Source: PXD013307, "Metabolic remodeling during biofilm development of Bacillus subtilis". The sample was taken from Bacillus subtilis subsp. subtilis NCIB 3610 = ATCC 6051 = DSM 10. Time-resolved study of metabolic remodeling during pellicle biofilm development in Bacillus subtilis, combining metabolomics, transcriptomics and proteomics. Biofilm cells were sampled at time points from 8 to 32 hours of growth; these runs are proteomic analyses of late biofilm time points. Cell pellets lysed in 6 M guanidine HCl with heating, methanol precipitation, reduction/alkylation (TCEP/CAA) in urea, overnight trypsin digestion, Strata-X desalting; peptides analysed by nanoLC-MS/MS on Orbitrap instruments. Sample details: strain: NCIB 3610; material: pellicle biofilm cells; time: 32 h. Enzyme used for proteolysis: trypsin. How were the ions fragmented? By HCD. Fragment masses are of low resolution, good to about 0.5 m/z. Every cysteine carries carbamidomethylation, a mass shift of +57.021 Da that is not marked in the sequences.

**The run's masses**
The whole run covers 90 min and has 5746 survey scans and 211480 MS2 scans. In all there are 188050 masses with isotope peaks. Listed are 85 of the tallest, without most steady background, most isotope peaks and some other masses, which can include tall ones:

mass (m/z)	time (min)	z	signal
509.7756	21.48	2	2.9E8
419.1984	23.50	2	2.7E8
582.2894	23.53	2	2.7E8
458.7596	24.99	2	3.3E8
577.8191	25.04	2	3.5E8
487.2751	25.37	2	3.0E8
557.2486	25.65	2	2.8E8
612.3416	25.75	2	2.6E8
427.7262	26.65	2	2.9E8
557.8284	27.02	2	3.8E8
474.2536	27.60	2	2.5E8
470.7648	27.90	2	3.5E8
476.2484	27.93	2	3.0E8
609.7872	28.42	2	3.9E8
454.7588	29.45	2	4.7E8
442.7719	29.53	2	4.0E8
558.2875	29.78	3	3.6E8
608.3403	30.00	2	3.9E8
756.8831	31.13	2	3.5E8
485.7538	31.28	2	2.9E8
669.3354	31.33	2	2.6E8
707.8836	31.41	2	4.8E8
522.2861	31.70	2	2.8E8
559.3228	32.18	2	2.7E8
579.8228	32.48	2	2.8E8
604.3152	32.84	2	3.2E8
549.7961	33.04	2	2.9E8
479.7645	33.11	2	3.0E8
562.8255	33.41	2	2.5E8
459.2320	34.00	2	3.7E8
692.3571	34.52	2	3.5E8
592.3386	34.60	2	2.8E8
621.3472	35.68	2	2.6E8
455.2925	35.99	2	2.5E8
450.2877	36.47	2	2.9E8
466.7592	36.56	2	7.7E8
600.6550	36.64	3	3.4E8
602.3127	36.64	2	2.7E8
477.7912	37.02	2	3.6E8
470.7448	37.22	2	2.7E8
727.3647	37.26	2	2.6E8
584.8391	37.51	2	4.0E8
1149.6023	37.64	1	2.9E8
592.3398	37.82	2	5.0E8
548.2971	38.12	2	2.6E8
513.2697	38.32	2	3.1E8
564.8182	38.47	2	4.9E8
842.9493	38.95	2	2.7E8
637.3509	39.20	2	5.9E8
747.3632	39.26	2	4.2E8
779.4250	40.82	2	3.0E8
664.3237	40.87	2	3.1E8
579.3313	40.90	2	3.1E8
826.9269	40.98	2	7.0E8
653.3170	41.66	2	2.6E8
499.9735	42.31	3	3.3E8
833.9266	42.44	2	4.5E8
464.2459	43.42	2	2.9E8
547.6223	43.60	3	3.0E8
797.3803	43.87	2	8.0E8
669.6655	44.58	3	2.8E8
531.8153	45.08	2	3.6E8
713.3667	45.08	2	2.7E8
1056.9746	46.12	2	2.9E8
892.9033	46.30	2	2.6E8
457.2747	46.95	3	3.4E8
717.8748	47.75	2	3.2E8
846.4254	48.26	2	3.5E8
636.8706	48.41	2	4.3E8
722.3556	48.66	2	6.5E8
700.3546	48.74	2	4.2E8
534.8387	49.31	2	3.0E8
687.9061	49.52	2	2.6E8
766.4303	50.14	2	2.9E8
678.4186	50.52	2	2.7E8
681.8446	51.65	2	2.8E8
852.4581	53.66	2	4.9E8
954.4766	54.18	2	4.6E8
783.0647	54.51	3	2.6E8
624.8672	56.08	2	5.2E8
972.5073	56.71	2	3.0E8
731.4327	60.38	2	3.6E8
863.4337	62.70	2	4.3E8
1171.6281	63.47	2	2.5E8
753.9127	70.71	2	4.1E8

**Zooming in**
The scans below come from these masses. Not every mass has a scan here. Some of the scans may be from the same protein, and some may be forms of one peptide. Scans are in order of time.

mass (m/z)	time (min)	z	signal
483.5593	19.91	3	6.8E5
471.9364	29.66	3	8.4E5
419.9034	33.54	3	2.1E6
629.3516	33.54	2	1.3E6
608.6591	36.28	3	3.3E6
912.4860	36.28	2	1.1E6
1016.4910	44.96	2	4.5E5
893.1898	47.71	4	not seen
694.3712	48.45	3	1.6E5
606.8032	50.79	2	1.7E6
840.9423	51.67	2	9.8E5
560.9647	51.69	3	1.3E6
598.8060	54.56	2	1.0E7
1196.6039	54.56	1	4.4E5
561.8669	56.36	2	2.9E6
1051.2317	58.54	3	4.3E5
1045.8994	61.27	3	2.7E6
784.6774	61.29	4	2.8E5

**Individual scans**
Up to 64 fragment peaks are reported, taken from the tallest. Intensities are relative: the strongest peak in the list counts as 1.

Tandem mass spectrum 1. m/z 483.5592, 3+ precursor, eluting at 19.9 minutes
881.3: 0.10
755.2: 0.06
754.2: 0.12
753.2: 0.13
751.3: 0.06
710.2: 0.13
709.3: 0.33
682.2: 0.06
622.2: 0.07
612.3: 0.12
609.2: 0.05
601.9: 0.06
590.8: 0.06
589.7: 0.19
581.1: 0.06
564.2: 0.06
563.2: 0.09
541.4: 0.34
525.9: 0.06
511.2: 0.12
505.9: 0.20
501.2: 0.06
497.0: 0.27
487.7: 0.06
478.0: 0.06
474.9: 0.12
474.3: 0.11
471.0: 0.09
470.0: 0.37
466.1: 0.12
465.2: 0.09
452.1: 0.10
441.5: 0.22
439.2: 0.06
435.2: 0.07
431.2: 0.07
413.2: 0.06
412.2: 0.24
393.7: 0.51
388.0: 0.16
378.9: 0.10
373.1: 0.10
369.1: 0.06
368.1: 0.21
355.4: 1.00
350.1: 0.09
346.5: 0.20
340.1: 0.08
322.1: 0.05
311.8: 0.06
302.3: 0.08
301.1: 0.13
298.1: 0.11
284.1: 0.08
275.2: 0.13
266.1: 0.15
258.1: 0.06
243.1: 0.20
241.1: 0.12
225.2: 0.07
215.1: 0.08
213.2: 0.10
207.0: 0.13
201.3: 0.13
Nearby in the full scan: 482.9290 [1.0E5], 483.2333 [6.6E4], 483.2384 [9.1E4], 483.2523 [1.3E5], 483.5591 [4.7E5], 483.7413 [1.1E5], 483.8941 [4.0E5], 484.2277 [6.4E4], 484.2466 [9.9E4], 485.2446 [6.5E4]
Fragment annotation: no assignments
Candidate: unknown

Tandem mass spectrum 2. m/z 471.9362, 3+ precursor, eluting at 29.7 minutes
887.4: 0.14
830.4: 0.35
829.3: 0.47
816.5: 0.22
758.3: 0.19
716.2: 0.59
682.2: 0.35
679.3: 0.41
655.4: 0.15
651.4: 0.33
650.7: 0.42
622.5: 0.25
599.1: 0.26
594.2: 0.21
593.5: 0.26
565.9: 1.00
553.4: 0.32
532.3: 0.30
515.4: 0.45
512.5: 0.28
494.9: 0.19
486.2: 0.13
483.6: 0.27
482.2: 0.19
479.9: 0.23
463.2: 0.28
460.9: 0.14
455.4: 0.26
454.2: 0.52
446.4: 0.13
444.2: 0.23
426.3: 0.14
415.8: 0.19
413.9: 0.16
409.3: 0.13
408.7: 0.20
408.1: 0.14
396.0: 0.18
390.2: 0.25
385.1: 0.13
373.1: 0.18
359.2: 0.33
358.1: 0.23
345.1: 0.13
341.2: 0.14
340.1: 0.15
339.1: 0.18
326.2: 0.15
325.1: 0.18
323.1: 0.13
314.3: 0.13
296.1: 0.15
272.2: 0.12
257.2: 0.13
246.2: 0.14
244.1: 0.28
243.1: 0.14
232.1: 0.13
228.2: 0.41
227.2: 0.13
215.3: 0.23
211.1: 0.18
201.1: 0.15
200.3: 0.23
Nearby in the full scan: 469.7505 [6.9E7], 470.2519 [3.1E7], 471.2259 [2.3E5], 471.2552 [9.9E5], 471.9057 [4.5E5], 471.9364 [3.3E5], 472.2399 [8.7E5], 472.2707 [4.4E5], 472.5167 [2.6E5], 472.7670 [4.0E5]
Fragment annotation:
m/z 390.2: y3 +SKR
m/z 532.3: y5 +AA
m/z 679.3: y6 +F
m/z 816.5: y7 +H
m/z 408.7: y7^2+
m/z 887.4: y8 +A
m/z 479.9: y9^2+ +A
m/z 515.4: y10^2+ +A
m/z 565.9: y11^2+ +T
m/z 622.5: y12^2+ +I
m/z 650.7: y13^2+ +G
m/z 385.1: b4
m/z 359.2: b8-H2O^2+
m/z 444.2: y8^2+ or y4-NH3
Candidate: LGITAAAHFAASKR
Certainty: 99%
Next best: nothing close
Source protein: L-Ala-D/L-Glu epimerase (ykfB, O34508)

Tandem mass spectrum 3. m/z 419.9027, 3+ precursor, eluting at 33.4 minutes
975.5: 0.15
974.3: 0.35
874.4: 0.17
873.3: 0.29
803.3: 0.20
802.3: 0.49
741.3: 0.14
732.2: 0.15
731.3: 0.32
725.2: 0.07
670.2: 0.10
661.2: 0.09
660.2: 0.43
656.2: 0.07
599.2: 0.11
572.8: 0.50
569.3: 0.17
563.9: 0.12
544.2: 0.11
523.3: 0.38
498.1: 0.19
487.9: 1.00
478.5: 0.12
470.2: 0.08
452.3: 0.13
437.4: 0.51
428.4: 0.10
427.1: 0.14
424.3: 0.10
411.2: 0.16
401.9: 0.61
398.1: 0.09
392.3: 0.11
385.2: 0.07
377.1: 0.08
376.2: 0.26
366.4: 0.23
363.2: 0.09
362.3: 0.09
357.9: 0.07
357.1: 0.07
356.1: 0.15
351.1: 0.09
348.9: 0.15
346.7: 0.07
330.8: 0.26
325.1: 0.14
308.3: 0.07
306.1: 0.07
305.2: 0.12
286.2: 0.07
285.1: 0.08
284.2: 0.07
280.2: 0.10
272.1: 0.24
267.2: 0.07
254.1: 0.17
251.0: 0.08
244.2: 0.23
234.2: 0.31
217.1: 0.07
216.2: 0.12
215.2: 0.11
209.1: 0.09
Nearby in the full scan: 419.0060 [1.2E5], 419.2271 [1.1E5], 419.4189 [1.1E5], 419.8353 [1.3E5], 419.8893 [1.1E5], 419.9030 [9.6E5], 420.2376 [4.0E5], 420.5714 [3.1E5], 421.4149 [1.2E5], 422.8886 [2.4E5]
Against scan 2, the neutral mass is about 156.10 Da lighter. The peaks in common include that scan's b4. Shifted by that mass, divided by the ion's charge: that scan's y3 to 234.2 (y2 here), y5 to 376.2 (y4 here), y6 to 523.3 (y5 here), y7 to 660.2 (y6 here), y7^2+ to 330.8 (y6^2+ here).
Fragment annotation:
m/z 234.2: y2 +SK
m/z 305.2: y3 +A
m/z 376.2: y4 +A
m/z 523.3: y5 +F
m/z 660.2: y6 +H
m/z 330.8: y6^2+
m/z 731.3: y7 +A
m/z 366.4: y7^2+
m/z 802.3: y8 +A
m/z 401.9: y8^2+
m/z 873.3: y9 +A
m/z 437.4: y9^2+
m/z 974.3: y10 +T
m/z 487.9: y10^2+
m/z 544.2: y11^2+ +I
m/z 572.8: y12^2+ +G
m/z 284.2: b3 +LGI
m/z 385.2: b4 +T
m/z 377.1: y4 M+1
m/z 661.2: y6 M+1
m/z 732.2: y7 M+1
m/z 803.3: y8 M+1
m/z 874.4: y9 M+1
Candidate: LGITAAAHFAASK
Certainty: 99%
Next best: nothing close
Source protein: L-Ala-D/L-Glu epimerase (ykfB, O34508)

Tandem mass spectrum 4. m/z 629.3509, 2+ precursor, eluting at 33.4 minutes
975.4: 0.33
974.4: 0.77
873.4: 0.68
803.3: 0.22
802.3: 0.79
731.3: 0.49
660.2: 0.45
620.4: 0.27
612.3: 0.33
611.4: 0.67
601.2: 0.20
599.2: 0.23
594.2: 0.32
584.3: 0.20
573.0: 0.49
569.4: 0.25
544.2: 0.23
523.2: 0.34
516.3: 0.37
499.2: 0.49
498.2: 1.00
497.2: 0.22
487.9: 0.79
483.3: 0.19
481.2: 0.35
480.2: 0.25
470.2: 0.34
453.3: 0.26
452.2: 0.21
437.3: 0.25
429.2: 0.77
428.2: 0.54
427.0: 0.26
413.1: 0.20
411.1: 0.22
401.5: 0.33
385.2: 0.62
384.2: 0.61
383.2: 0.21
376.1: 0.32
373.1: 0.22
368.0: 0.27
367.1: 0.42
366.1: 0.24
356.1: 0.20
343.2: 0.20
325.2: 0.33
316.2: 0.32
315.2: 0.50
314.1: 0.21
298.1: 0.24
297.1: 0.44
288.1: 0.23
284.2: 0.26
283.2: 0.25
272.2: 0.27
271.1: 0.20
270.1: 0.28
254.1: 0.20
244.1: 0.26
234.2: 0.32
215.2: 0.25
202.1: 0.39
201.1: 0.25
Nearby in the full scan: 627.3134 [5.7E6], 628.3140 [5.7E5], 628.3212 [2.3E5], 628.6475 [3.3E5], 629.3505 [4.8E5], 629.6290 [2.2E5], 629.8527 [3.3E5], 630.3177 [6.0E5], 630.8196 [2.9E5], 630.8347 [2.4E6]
Same neutral mass as scan 3, in a different charge state and at about the same time. The peaks in common include that scan's y8, y8^2+, y9, y9^2+, y10, y10^2+, y11^2+ and y12^2+.
Fragment annotation:
m/z 234.2: y2 +SK
m/z 376.1: y4 +AA
m/z 523.2: y5 +F
m/z 660.2: y6 +H
m/z 731.3: y7 +A
m/z 366.1: y7^2+
m/z 802.3: y8 +A
m/z 401.5: y8^2+
m/z 873.4: y9 +A
m/z 437.3: y9^2+
m/z 974.4: y10 +T
m/z 487.9: y10^2+
m/z 544.2: y11^2+ +I
m/z 573.0: y12^2+ +G
m/z 284.2: b3 +LGI
m/z 385.2: b4 +T
m/z 367.1: b4-H2O
m/z 620.4: prec-H2O^2+
m/z 803.3: y8 M+1
m/z 975.4: y10 M+1
Candidate: LGITAAAHFAASK
Certainty: 99%
Next best: nothing close
Source protein: L-Ala-D/L-Glu epimerase (ykfB, O34508)

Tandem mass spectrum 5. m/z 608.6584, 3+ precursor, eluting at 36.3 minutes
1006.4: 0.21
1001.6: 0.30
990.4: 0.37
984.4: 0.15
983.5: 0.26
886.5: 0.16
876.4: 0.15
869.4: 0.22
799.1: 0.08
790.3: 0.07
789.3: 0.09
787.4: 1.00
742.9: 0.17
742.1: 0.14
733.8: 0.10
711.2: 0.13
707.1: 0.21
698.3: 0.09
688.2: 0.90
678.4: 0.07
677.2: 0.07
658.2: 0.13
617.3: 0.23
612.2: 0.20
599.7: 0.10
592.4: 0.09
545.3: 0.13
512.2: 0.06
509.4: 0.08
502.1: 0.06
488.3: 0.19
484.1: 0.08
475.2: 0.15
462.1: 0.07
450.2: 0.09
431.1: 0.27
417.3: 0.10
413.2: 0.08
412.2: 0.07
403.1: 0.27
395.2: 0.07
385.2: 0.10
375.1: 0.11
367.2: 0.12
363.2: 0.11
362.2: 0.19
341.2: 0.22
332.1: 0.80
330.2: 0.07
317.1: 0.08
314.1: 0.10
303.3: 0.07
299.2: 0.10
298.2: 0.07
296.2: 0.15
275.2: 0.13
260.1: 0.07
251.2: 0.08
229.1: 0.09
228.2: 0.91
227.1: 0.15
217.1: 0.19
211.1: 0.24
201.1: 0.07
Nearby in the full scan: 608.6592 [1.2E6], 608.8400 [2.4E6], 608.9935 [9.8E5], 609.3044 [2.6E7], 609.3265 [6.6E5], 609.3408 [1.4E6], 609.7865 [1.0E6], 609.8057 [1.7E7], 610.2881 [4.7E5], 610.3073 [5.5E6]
Fragment annotation:
m/z 275.2: y3 +GAK
m/z 362.2: y4 +S
m/z 475.2: y5 +I
m/z 612.2: y6 +H
m/z 869.4: y9 +GTV
m/z 983.5: y10 +N
m/z 592.4: y12^2+ +SL
m/z 707.1: y15^2+ +GGD
m/z 799.1: y17^2+ +IA
m/z 228.2: b2 +LN
m/z 341.2: b3 +I
m/z 412.2: b4 +A
m/z 201.1: y2-NH3
m/z 211.1: b2-NH3
m/z 711.2: y7 or b8-NH3
m/z 984.4: y10 M+1
Candidate: LNIAGGDSLNGTVHISGAK
Certainty: 50%
Next best: LNLAGGDSLNGTVHISGAK (50%)
Source protein: UDP-N-acetylglucosamine 1-carboxyvinyltransferase 2 (murAB, P19670)

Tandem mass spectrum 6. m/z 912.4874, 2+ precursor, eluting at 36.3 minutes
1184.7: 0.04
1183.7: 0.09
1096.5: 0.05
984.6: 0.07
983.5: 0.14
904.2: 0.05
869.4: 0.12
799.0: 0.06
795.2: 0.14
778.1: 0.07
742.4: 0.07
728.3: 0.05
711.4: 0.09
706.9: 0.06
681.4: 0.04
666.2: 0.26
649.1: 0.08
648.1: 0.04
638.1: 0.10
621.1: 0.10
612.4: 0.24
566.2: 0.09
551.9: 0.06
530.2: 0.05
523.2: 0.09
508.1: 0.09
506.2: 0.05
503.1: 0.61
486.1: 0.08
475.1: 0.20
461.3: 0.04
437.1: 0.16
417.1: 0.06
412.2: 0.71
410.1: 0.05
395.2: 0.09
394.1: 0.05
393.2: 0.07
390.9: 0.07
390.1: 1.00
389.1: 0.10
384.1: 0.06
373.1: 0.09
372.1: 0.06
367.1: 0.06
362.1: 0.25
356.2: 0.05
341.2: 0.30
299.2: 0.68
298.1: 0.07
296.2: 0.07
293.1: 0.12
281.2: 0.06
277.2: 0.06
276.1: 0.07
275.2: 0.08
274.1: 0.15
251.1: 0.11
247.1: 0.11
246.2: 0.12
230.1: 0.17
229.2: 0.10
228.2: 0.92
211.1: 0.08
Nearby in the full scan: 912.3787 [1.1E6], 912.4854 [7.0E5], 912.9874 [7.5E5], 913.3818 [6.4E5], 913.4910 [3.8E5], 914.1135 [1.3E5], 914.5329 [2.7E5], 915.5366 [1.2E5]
Fragment annotation:
m/z 275.2: y3 +GAK
m/z 362.1: y4 +S
m/z 475.1: y5 +I
m/z 612.4: y6 +H
m/z 711.4: y7 +V
m/z 869.4: y9 +GT
m/z 983.5: y10 +N
m/z 1183.7: y12 +SL
m/z 706.9: y15^2+ +GGD
m/z 742.4: y16^2+ +A
m/z 799.0: y17^2+ +I
m/z 228.2: b2 +LN
m/z 341.2: b3 +I
m/z 412.2: b4 +A
m/z 728.3: b8
m/z 211.1: b2-NH3
m/z 395.2: b4-NH3
m/z 508.1: b6-H2O
m/z 1096.5: b12-NH3
m/z 384.1: a4
m/z 984.6: y10 M+1
m/z 1184.7: y12 M+1
Candidate: LNIAGGDSLNGTVHISGAK
Certainty: 50%
Next best: LNLAGGDSLNGTVHISGAK (50%)
Source protein: UDP-N-acetylglucosamine 1-carboxyvinyltransferase 2 (murAB, P19670)

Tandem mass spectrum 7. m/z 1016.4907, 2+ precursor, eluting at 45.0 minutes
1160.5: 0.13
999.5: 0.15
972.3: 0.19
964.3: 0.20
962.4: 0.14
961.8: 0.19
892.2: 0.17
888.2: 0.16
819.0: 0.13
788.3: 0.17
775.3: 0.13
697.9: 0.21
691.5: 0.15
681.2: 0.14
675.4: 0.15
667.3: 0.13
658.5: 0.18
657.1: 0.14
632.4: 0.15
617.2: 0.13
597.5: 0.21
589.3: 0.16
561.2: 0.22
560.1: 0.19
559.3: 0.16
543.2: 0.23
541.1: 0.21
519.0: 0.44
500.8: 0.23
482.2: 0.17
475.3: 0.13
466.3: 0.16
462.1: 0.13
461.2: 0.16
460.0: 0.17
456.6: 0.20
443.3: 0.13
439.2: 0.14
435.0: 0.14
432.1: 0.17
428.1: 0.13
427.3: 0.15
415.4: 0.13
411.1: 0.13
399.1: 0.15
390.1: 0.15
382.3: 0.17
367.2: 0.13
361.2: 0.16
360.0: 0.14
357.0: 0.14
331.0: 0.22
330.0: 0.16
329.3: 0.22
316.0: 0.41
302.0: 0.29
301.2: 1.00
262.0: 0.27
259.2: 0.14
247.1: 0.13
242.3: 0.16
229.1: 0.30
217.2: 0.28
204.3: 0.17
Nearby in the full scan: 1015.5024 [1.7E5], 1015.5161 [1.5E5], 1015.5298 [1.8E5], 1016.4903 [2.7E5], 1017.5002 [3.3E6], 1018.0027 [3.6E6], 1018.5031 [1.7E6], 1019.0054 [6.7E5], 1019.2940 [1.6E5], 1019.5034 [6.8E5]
Fragment annotation:
m/z 301.2: y3 +PGK
m/z 432.1: y4 +M
m/z 519.0: y5 +S
m/z 632.4: y6 +I
m/z 964.3: y10
m/z 217.2: b2 +TD
m/z 316.0: b3 +V
m/z 559.3: b5-H2O
m/z 560.1: b5-NH3
m/z 617.2: b6-NH3
m/z 888.2: b9-NH3
Candidate: TDVFNGGITYSGSTISMPGK
Certainty: 90%
Next best: nothing close
Source protein: L-Ala-D/L-Glu epimerase (ykfB, O34508)

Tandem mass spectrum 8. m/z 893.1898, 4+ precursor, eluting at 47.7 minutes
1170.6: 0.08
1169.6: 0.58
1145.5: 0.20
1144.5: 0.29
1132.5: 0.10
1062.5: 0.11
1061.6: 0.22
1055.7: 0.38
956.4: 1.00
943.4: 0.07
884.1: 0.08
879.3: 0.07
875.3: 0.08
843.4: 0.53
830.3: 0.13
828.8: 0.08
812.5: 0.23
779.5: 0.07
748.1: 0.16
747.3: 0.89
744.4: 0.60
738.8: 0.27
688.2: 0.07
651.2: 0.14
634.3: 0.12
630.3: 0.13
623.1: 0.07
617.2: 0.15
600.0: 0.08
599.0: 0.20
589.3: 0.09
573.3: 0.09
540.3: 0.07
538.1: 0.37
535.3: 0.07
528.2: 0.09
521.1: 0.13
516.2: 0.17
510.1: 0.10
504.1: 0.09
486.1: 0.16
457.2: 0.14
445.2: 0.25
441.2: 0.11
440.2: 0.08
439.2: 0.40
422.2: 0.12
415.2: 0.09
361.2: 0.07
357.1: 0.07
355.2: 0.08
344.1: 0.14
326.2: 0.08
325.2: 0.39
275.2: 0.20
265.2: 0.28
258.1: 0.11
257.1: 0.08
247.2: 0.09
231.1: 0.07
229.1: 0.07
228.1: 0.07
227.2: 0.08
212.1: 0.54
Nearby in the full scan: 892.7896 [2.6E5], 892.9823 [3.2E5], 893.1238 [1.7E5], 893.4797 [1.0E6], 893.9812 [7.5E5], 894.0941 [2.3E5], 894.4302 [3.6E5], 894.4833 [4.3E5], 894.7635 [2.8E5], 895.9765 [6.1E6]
Fragment annotation:
m/z 415.2: y4
m/z 528.2: y5 +L
m/z 422.2: y8^2+ +SMP
m/z 956.4: y9 +I
m/z 744.4: y14^2+
m/z 943.4: b17^2+
m/z 843.4: y8 or y16^2+
Candidate: DLLKEIGGNVHFEN[Deamidated]GEMVVDPTSMISMPLPNGK
Certainty: 50%
Next best: DLLKEIGGN[Deamidated]VHFENGEMVVDPTSMISMPLPNGK (25%); none of these (25%)
Source protein: UDP-N-acetylglucosamine 1-carboxyvinyltransferase 2 (murAB, P19670), if the peptide is right

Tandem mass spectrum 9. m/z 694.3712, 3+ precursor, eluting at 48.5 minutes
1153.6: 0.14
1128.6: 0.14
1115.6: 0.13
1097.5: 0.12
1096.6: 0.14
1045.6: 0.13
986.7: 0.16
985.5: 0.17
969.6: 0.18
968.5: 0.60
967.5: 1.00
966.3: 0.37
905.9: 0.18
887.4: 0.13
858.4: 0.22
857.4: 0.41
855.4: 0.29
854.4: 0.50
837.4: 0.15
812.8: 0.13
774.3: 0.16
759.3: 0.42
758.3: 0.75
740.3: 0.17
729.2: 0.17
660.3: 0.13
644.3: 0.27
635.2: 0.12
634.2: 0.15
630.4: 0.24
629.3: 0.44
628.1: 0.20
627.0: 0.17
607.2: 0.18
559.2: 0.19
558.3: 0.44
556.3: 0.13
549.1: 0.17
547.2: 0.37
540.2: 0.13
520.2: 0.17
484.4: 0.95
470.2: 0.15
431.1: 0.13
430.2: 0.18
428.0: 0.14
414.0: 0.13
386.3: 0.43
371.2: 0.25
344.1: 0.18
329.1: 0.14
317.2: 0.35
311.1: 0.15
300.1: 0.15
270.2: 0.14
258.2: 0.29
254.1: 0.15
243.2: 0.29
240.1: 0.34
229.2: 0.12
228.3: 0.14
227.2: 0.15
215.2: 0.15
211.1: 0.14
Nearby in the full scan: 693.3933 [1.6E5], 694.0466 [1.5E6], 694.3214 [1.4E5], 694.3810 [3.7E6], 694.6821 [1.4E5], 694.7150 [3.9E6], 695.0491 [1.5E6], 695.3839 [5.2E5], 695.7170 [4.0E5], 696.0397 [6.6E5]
Fragment annotation: no assignments
Candidate: none found

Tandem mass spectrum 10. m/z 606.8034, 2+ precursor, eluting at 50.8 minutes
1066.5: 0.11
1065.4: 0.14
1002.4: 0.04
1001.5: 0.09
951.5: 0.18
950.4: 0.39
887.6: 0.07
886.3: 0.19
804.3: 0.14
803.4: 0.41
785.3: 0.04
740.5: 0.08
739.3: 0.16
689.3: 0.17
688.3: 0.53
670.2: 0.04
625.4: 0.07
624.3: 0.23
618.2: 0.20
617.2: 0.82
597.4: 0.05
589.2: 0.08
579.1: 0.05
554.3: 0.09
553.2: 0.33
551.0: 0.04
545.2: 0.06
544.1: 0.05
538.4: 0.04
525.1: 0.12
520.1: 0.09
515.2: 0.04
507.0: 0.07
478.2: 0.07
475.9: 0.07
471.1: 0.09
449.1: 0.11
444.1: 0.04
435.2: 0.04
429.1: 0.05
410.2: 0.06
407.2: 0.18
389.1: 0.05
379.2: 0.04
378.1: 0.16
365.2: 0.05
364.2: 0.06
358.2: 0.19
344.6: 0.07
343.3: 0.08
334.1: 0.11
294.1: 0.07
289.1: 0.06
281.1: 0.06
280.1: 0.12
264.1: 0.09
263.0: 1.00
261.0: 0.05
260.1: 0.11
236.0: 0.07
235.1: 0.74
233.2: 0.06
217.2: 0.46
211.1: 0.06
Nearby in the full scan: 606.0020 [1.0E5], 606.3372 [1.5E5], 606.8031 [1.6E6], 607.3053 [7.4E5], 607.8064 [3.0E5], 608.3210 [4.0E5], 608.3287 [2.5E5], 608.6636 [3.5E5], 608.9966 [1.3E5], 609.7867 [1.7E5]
Fragment annotation:
m/z 260.1: y2 +LK
m/z 407.2: y3 +M[Oxidation]
m/z 520.1: y4 +L
m/z 617.2: y5 +P
m/z 688.3: y6 +A
m/z 803.4: y7 +D
m/z 950.4: y8 +F
m/z 1065.4: y9 +D
m/z 263.0: b2 +FD
m/z 410.2: b3 +F
m/z 525.1: b4 +D
m/z 389.1: y3-H2O
m/z 785.3: y7-H2O
m/z 507.0: b4-H2O
m/z 235.1: a2
m/z 618.2: y5 M+1
m/z 689.3: y6 M+1
m/z 804.3: y7 M+1
m/z 951.5: y8 M+1
m/z 1066.5: y9 M+1
Candidate: FDFDAPLM[Oxidation]LK
Certainty: 99%
Next best: nothing close
Source protein: L-Ala-D/L-Glu epimerase (ykfB, O34508)

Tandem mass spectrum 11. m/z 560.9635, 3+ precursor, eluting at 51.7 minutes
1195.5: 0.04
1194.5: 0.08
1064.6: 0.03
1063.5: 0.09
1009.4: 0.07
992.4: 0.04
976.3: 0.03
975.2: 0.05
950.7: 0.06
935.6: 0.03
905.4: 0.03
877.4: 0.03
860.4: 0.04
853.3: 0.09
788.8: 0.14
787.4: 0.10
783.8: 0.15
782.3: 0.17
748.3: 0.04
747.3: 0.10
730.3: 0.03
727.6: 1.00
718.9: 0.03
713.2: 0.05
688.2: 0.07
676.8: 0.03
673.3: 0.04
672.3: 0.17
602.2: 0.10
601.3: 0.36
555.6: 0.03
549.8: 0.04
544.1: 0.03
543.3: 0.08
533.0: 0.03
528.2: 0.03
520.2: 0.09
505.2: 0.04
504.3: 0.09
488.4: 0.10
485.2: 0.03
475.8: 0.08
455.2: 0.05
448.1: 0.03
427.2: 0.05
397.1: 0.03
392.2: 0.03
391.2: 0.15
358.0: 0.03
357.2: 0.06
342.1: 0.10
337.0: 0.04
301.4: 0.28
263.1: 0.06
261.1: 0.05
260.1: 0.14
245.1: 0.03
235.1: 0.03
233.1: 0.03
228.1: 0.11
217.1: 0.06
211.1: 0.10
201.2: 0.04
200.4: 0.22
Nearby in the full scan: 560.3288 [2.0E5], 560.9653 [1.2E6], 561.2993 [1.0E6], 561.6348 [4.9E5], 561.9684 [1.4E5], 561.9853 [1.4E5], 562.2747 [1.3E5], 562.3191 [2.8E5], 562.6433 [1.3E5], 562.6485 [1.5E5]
Fragment annotation:
m/z 260.1: y2 +LK
m/z 391.2: y3 +M
m/z 504.3: y4 +L
m/z 601.3: y5 +P
m/z 301.4: y5^2+
m/z 672.3: y6 +A
m/z 787.4: y7 +D
m/z 676.8: y11^2+
m/z 727.6: y12^2+ +T
m/z 783.8: y13^2+ +I
m/z 228.1: b2 +NI
m/z 485.2: b4 +TR
m/z 747.3: b6 +FD
m/z 1009.4: b8 +FD
m/z 211.1: b2-NH3
m/z 730.3: b6-NH3
m/z 877.4: b7-NH3
m/z 992.4: b8-NH3
m/z 392.2: y3 M+1
m/z 602.2: y5 M+1
m/z 673.3: y6 M+1
m/z 748.3: b6 M+1
Candidate: NITRFDFDAPLMLK
Certainty: 99%
Next best: nothing close
Source protein: L-Ala-D/L-Glu epimerase (ykfB, O34508)

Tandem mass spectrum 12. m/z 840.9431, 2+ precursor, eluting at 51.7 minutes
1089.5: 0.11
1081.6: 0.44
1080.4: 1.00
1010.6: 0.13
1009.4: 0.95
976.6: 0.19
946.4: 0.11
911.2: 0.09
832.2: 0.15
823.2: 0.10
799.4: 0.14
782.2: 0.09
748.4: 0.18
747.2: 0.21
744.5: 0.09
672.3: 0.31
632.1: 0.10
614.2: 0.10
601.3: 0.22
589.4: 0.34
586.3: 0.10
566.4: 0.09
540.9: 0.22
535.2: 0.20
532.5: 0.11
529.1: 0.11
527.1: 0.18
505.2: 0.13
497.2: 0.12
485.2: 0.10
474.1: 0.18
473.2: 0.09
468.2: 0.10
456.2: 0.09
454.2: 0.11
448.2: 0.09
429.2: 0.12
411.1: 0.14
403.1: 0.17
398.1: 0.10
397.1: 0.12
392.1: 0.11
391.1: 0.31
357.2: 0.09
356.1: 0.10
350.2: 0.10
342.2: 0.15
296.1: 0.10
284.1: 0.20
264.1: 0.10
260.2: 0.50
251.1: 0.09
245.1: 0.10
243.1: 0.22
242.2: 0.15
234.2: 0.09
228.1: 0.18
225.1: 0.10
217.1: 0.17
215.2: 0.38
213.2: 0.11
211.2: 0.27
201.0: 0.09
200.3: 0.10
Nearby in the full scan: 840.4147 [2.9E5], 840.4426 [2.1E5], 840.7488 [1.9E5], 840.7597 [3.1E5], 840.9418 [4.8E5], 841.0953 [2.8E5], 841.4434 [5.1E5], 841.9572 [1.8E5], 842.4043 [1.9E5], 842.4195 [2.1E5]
Same neutral mass as scan 11, at another charge and at about the same time. Shared peaks include that scan's b2, b4, b6, b8, y2, y3, y5 and y6.
Fragment annotation:
m/z 260.2: y2 +LK
m/z 391.1: y3 +M
m/z 601.3: y5 +PL
m/z 672.3: y6 +A
m/z 228.1: b2 +NI
m/z 485.2: b4 +TR
m/z 632.1: b5 +F
m/z 747.2: b6 +D
m/z 1009.4: b8 +FD
m/z 1080.4: b9 +A
m/z 589.4: b10^2+ +P
m/z 243.1: y2-NH3
m/z 614.2: b5-H2O
m/z 392.1: y3 M+1
m/z 1010.6: b8 M+1
m/z 1081.6: b9 M+1
Candidate: NITRFDFDAPLMLK
Certainty: 99%
Next best: nothing close
Source protein: L-Ala-D/L-Glu epimerase (ykfB, O34508)

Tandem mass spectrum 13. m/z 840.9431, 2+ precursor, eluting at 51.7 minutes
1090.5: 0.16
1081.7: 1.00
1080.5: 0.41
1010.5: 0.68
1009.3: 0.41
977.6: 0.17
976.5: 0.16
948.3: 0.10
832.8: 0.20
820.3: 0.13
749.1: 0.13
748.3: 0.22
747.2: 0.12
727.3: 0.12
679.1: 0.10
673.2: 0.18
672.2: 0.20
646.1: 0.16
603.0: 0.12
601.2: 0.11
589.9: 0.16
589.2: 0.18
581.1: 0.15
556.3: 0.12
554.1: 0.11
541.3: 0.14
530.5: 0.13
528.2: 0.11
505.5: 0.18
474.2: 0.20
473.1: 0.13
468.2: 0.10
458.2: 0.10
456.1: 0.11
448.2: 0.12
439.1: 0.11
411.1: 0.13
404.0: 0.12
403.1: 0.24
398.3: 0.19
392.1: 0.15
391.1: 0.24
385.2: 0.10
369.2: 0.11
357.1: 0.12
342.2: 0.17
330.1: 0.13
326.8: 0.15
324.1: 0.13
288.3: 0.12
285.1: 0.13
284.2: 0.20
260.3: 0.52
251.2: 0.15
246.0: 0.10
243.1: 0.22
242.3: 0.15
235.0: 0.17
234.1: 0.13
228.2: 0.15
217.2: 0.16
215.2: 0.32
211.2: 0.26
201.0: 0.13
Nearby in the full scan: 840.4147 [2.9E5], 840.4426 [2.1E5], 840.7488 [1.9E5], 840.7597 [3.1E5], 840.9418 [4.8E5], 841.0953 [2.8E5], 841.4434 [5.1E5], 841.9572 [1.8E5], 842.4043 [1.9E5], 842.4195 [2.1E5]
Same precursor as scan 12 and at about the same time. Shared peaks include scan 12's b2, b6, b8, b9, y2, y3, y5 and y6.
Fragment annotation:
m/z 260.3: y2 +LK
m/z 391.1: y3 +M
m/z 601.2: y5 +PL
m/z 672.2: y6 +A
m/z 727.3: y12^2+
m/z 228.2: b2 +NI
m/z 747.2: b6
m/z 1009.3: b8 +FD
m/z 1080.5: b9 +A
m/z 243.1: y2-NH3
m/z 468.2: b4-NH3
Candidate: NITRFDFDAPLMLK
Certainty: 98%
Next best: nothing close
Source protein: L-Ala-D/L-Glu epimerase (ykfB, O34508)

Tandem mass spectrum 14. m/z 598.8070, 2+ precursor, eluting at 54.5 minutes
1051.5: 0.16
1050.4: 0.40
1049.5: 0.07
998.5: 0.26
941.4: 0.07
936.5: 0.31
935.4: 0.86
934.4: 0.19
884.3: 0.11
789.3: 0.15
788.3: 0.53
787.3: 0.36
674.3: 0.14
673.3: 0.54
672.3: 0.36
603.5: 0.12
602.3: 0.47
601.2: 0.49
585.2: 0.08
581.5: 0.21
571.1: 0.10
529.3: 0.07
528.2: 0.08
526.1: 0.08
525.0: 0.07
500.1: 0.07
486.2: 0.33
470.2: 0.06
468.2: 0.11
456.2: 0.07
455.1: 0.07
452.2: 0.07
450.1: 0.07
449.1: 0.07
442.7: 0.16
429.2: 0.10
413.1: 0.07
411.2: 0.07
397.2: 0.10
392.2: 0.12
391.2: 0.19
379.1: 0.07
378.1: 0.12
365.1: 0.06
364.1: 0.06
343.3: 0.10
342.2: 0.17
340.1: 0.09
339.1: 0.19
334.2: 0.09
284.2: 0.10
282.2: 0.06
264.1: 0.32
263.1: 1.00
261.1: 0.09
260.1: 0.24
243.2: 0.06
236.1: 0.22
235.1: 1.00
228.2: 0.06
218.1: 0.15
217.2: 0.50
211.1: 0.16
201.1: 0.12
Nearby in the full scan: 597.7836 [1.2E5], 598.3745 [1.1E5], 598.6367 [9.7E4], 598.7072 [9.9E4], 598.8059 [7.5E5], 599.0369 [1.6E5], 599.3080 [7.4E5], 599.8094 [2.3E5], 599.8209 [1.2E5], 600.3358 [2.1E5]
Compared with scan 10, the neutral mass is about 15.99 Da lighter. Recurring here: that scan's b2, b4 and y2. Shifted by that mass: that scan's y3 to 391.2, y5 to 601.2, y6 to 672.3, y7 to 787.3, y8 to 934.4.
Fragment annotation:
m/z 260.1: y2 +LK
m/z 391.2: y3 +M
m/z 601.2: y5 +PL
m/z 672.3: y6 +A
m/z 787.3: y7 +D
m/z 934.4: y8 +F
m/z 468.2: y8^2+
m/z 1049.5: y9 +D
m/z 263.1: b2 +FD
m/z 525.0: b4 +FD
m/z 1050.4: b9
m/z 243.2: y2-NH3
m/z 486.2: y4-H2O
m/z 788.3: b7-H2O
m/z 235.1: a2
m/z 789.3: b7-H2O M+1
m/z 1051.5: b9 M+1
Candidate: FDFDAPLMLK
Certainty: 99%
Next best: nothing close
Source protein: L-Ala-D/L-Glu epimerase (ykfB, O34508)

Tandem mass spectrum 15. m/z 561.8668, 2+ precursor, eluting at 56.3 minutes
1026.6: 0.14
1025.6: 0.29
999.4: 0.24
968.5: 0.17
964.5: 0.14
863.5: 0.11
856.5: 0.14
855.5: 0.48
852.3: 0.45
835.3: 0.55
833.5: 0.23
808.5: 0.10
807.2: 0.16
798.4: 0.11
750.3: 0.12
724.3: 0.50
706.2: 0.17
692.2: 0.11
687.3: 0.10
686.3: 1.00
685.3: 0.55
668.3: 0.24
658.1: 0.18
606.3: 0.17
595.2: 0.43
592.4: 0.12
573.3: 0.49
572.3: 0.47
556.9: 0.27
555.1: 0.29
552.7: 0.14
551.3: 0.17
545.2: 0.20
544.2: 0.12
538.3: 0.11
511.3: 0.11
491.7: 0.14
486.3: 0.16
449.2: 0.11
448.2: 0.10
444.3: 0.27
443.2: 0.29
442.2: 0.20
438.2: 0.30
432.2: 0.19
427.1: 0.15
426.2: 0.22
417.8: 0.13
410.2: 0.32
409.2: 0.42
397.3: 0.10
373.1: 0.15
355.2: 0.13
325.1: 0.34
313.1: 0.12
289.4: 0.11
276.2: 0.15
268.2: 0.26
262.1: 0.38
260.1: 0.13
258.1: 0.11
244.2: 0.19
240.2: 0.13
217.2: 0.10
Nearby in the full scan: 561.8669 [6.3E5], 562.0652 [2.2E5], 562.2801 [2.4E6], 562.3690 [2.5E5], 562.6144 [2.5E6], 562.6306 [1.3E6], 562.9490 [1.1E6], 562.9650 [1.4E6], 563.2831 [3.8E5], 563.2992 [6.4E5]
Fragment annotation:
m/z 260.1: y2 +LK
m/z 373.1: y3 +L
m/z 444.3: y4 +A
m/z 572.3: y6 +GA
m/z 685.3: y7 +I
m/z 798.4: y8 +I
m/z 855.5: y9 +G
m/z 968.5: y10 +L
m/z 1025.6: y11 +G
m/z 268.2: b3 +PGL
m/z 325.1: b4 +G
m/z 438.2: b5 +I
m/z 551.3: b6 +I
m/z 750.3: b9 +GAA
m/z 863.5: b10 +L
m/z 355.2: y3-H2O
m/z 426.2: y4-H2O
m/z 240.2: a3
m/z 552.7: prec-H2O^2+
m/z 856.5: y9 M+1
m/z 1026.6: y11 M+1
Candidate: PGLGIIGAALLK
Certainty: 99%
Next best: nothing close
Source protein: L-Ala-D/L-Glu epimerase (ykfB, O34508)

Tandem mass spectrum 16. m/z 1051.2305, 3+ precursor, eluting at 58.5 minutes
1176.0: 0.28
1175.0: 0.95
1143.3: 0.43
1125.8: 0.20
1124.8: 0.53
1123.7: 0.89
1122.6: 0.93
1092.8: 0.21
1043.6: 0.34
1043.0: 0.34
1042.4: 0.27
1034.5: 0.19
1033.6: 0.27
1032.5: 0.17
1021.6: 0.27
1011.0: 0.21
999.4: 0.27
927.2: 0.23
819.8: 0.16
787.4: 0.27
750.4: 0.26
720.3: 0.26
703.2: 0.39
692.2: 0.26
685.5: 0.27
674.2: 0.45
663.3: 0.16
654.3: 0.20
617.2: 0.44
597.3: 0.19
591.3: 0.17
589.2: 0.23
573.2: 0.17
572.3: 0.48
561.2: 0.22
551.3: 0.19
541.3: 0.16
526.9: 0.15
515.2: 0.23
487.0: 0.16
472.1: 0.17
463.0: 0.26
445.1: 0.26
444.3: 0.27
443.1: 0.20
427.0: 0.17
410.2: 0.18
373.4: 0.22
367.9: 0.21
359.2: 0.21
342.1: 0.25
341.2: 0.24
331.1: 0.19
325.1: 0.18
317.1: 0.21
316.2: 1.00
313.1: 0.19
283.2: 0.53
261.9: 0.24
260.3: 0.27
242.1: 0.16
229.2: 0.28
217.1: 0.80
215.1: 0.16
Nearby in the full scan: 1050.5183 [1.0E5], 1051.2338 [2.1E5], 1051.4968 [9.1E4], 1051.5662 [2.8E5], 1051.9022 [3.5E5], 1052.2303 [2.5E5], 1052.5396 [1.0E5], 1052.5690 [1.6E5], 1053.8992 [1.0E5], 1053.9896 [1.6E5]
Relative to scan 15, the neutral mass is about 2028.95 Da heavier. Recurring here: that scan's y2, y3, y4, y6 and y7.
Fragment annotation:
m/z 260.3: y2 +LK
m/z 373.4: y3 +L
m/z 444.3: y4 +A
m/z 515.2: y5 +A
m/z 572.3: y6 +G
m/z 685.5: y7 +I
m/z 1122.6: y12
m/z 703.2: y15^2+ +PGK
m/z 927.2: y19^2+
m/z 1043.0: y22^2+ +SGS
m/z 1175.0: y24^2+ +TY
m/z 217.1: b2 +TD
m/z 316.2: b3 +V
m/z 1092.8: b22^2+
m/z 674.2: b7-NH3
m/z 663.3: a7
m/z 573.2: y6 M+1
Candidate: TDVFNGGITYSGSTISM[Oxidation]PGKPGLGIIGAALLK
Certainty: 99%
Next best: nothing close
Source protein: L-Ala-D/L-Glu epimerase (ykfB, O34508)

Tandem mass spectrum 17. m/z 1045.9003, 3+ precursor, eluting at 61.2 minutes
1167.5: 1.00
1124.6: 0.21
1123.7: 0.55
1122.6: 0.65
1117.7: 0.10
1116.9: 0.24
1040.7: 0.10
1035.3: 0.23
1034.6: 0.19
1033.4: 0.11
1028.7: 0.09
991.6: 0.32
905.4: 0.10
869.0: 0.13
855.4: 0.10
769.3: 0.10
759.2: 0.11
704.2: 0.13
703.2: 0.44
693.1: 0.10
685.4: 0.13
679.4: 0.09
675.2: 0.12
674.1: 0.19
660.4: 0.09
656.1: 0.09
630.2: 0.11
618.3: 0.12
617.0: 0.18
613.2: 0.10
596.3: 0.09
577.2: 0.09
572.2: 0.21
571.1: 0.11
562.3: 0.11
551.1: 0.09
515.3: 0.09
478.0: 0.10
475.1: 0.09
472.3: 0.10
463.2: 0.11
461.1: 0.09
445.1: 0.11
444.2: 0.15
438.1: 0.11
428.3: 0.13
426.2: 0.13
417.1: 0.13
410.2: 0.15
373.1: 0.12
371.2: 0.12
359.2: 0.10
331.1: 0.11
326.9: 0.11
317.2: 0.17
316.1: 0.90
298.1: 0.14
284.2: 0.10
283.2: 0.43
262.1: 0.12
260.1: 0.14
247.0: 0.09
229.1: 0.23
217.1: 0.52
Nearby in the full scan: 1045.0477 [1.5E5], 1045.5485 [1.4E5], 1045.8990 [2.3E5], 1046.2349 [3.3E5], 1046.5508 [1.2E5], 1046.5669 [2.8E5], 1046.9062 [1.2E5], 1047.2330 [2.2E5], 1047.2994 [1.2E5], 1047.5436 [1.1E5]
Against scan 16, the neutral mass is about 15.99 Da lighter. Recurring here: scan 16's y2, y3, y4, y5, y6, y7, y12 and y15^2+. Moved by the same mass, divided by the ion's charge: that scan's y22^2+ to 1034.6.
Fragment annotation:
m/z 260.1: y2 +LK
m/z 373.1: y3 +L
m/z 444.2: y4 +A
m/z 515.3: y5 +A
m/z 572.2: y6 +G
m/z 685.4: y7 +I
m/z 855.4: y9 +GI
m/z 428.3: y9^2+
m/z 1122.6: y12 +PGL
m/z 703.2: y15^2+ +PGK
m/z 613.2: y19^3+
m/z 1034.6: y22^2+ +SGS
m/z 217.1: b2 +TD
m/z 316.1: b3 +V
m/z 463.2: b4 +F
m/z 577.2: b5 +N
m/z 905.4: b9
m/z 426.2: y4-H2O
m/z 298.1: b3-H2O
m/z 1123.7: y12 M+1
Candidate: TDVFNGGITYSGSTISMPGKPGLGIIGAALLK
Certainty: 99%
Next best: nothing close
Source protein: L-Ala-D/L-Glu epimerase (ykfB, O34508)

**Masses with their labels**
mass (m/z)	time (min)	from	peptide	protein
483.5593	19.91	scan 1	unlabelled	-
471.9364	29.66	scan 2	LGITAAAHFAASKR	ykfB
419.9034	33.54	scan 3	LGITAAAHFAASK	ykfB
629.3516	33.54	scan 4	LGITAAAHFAASK	ykfB
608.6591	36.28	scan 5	LNIAGGDSLNGTVHISGAK (I or L uncertain)	murAB
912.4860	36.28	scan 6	LNIAGGDSLNGTVHISGAK (I or L uncertain)	murAB
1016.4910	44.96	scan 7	TDVFNGGITYSGSTISMPGK	ykfB
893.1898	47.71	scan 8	DLLKEIGGNVHFEN[Deamidated]GEMVVDPTSMISMPLPNGK (only a guess)	murAB, if the peptide is right
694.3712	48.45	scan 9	unlabelled	-
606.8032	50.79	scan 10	FDFDAPLM[Oxidation]LK	ykfB
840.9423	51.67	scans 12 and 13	NITRFDFDAPLMLK	ykfB
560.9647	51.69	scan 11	NITRFDFDAPLMLK	ykfB
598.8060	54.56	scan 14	FDFDAPLMLK	ykfB
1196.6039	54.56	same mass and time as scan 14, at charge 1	FDFDAPLMLK	ykfB
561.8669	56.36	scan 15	PGLGIIGAALLK	ykfB
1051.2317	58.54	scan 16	TDVFNGGITYSGSTISM[Oxidation]PGKPGLGIIGAALLK	ykfB
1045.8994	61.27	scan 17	TDVFNGGITYSGSTISMPGKPGLGIIGAALLK	ykfB
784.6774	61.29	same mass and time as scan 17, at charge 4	TDVFNGGITYSGSTISMPGKPGLGIIGAALLK	ykfB

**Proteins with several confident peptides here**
- Scans 2, 3, 4, 7, 10, 11, 12, 13, 14, 15, 16 and 17: 7 peptides of L-Ala-D/L-Glu epimerase (ykfB, O34508). These scans cover residues 302-361 of its 366 residues.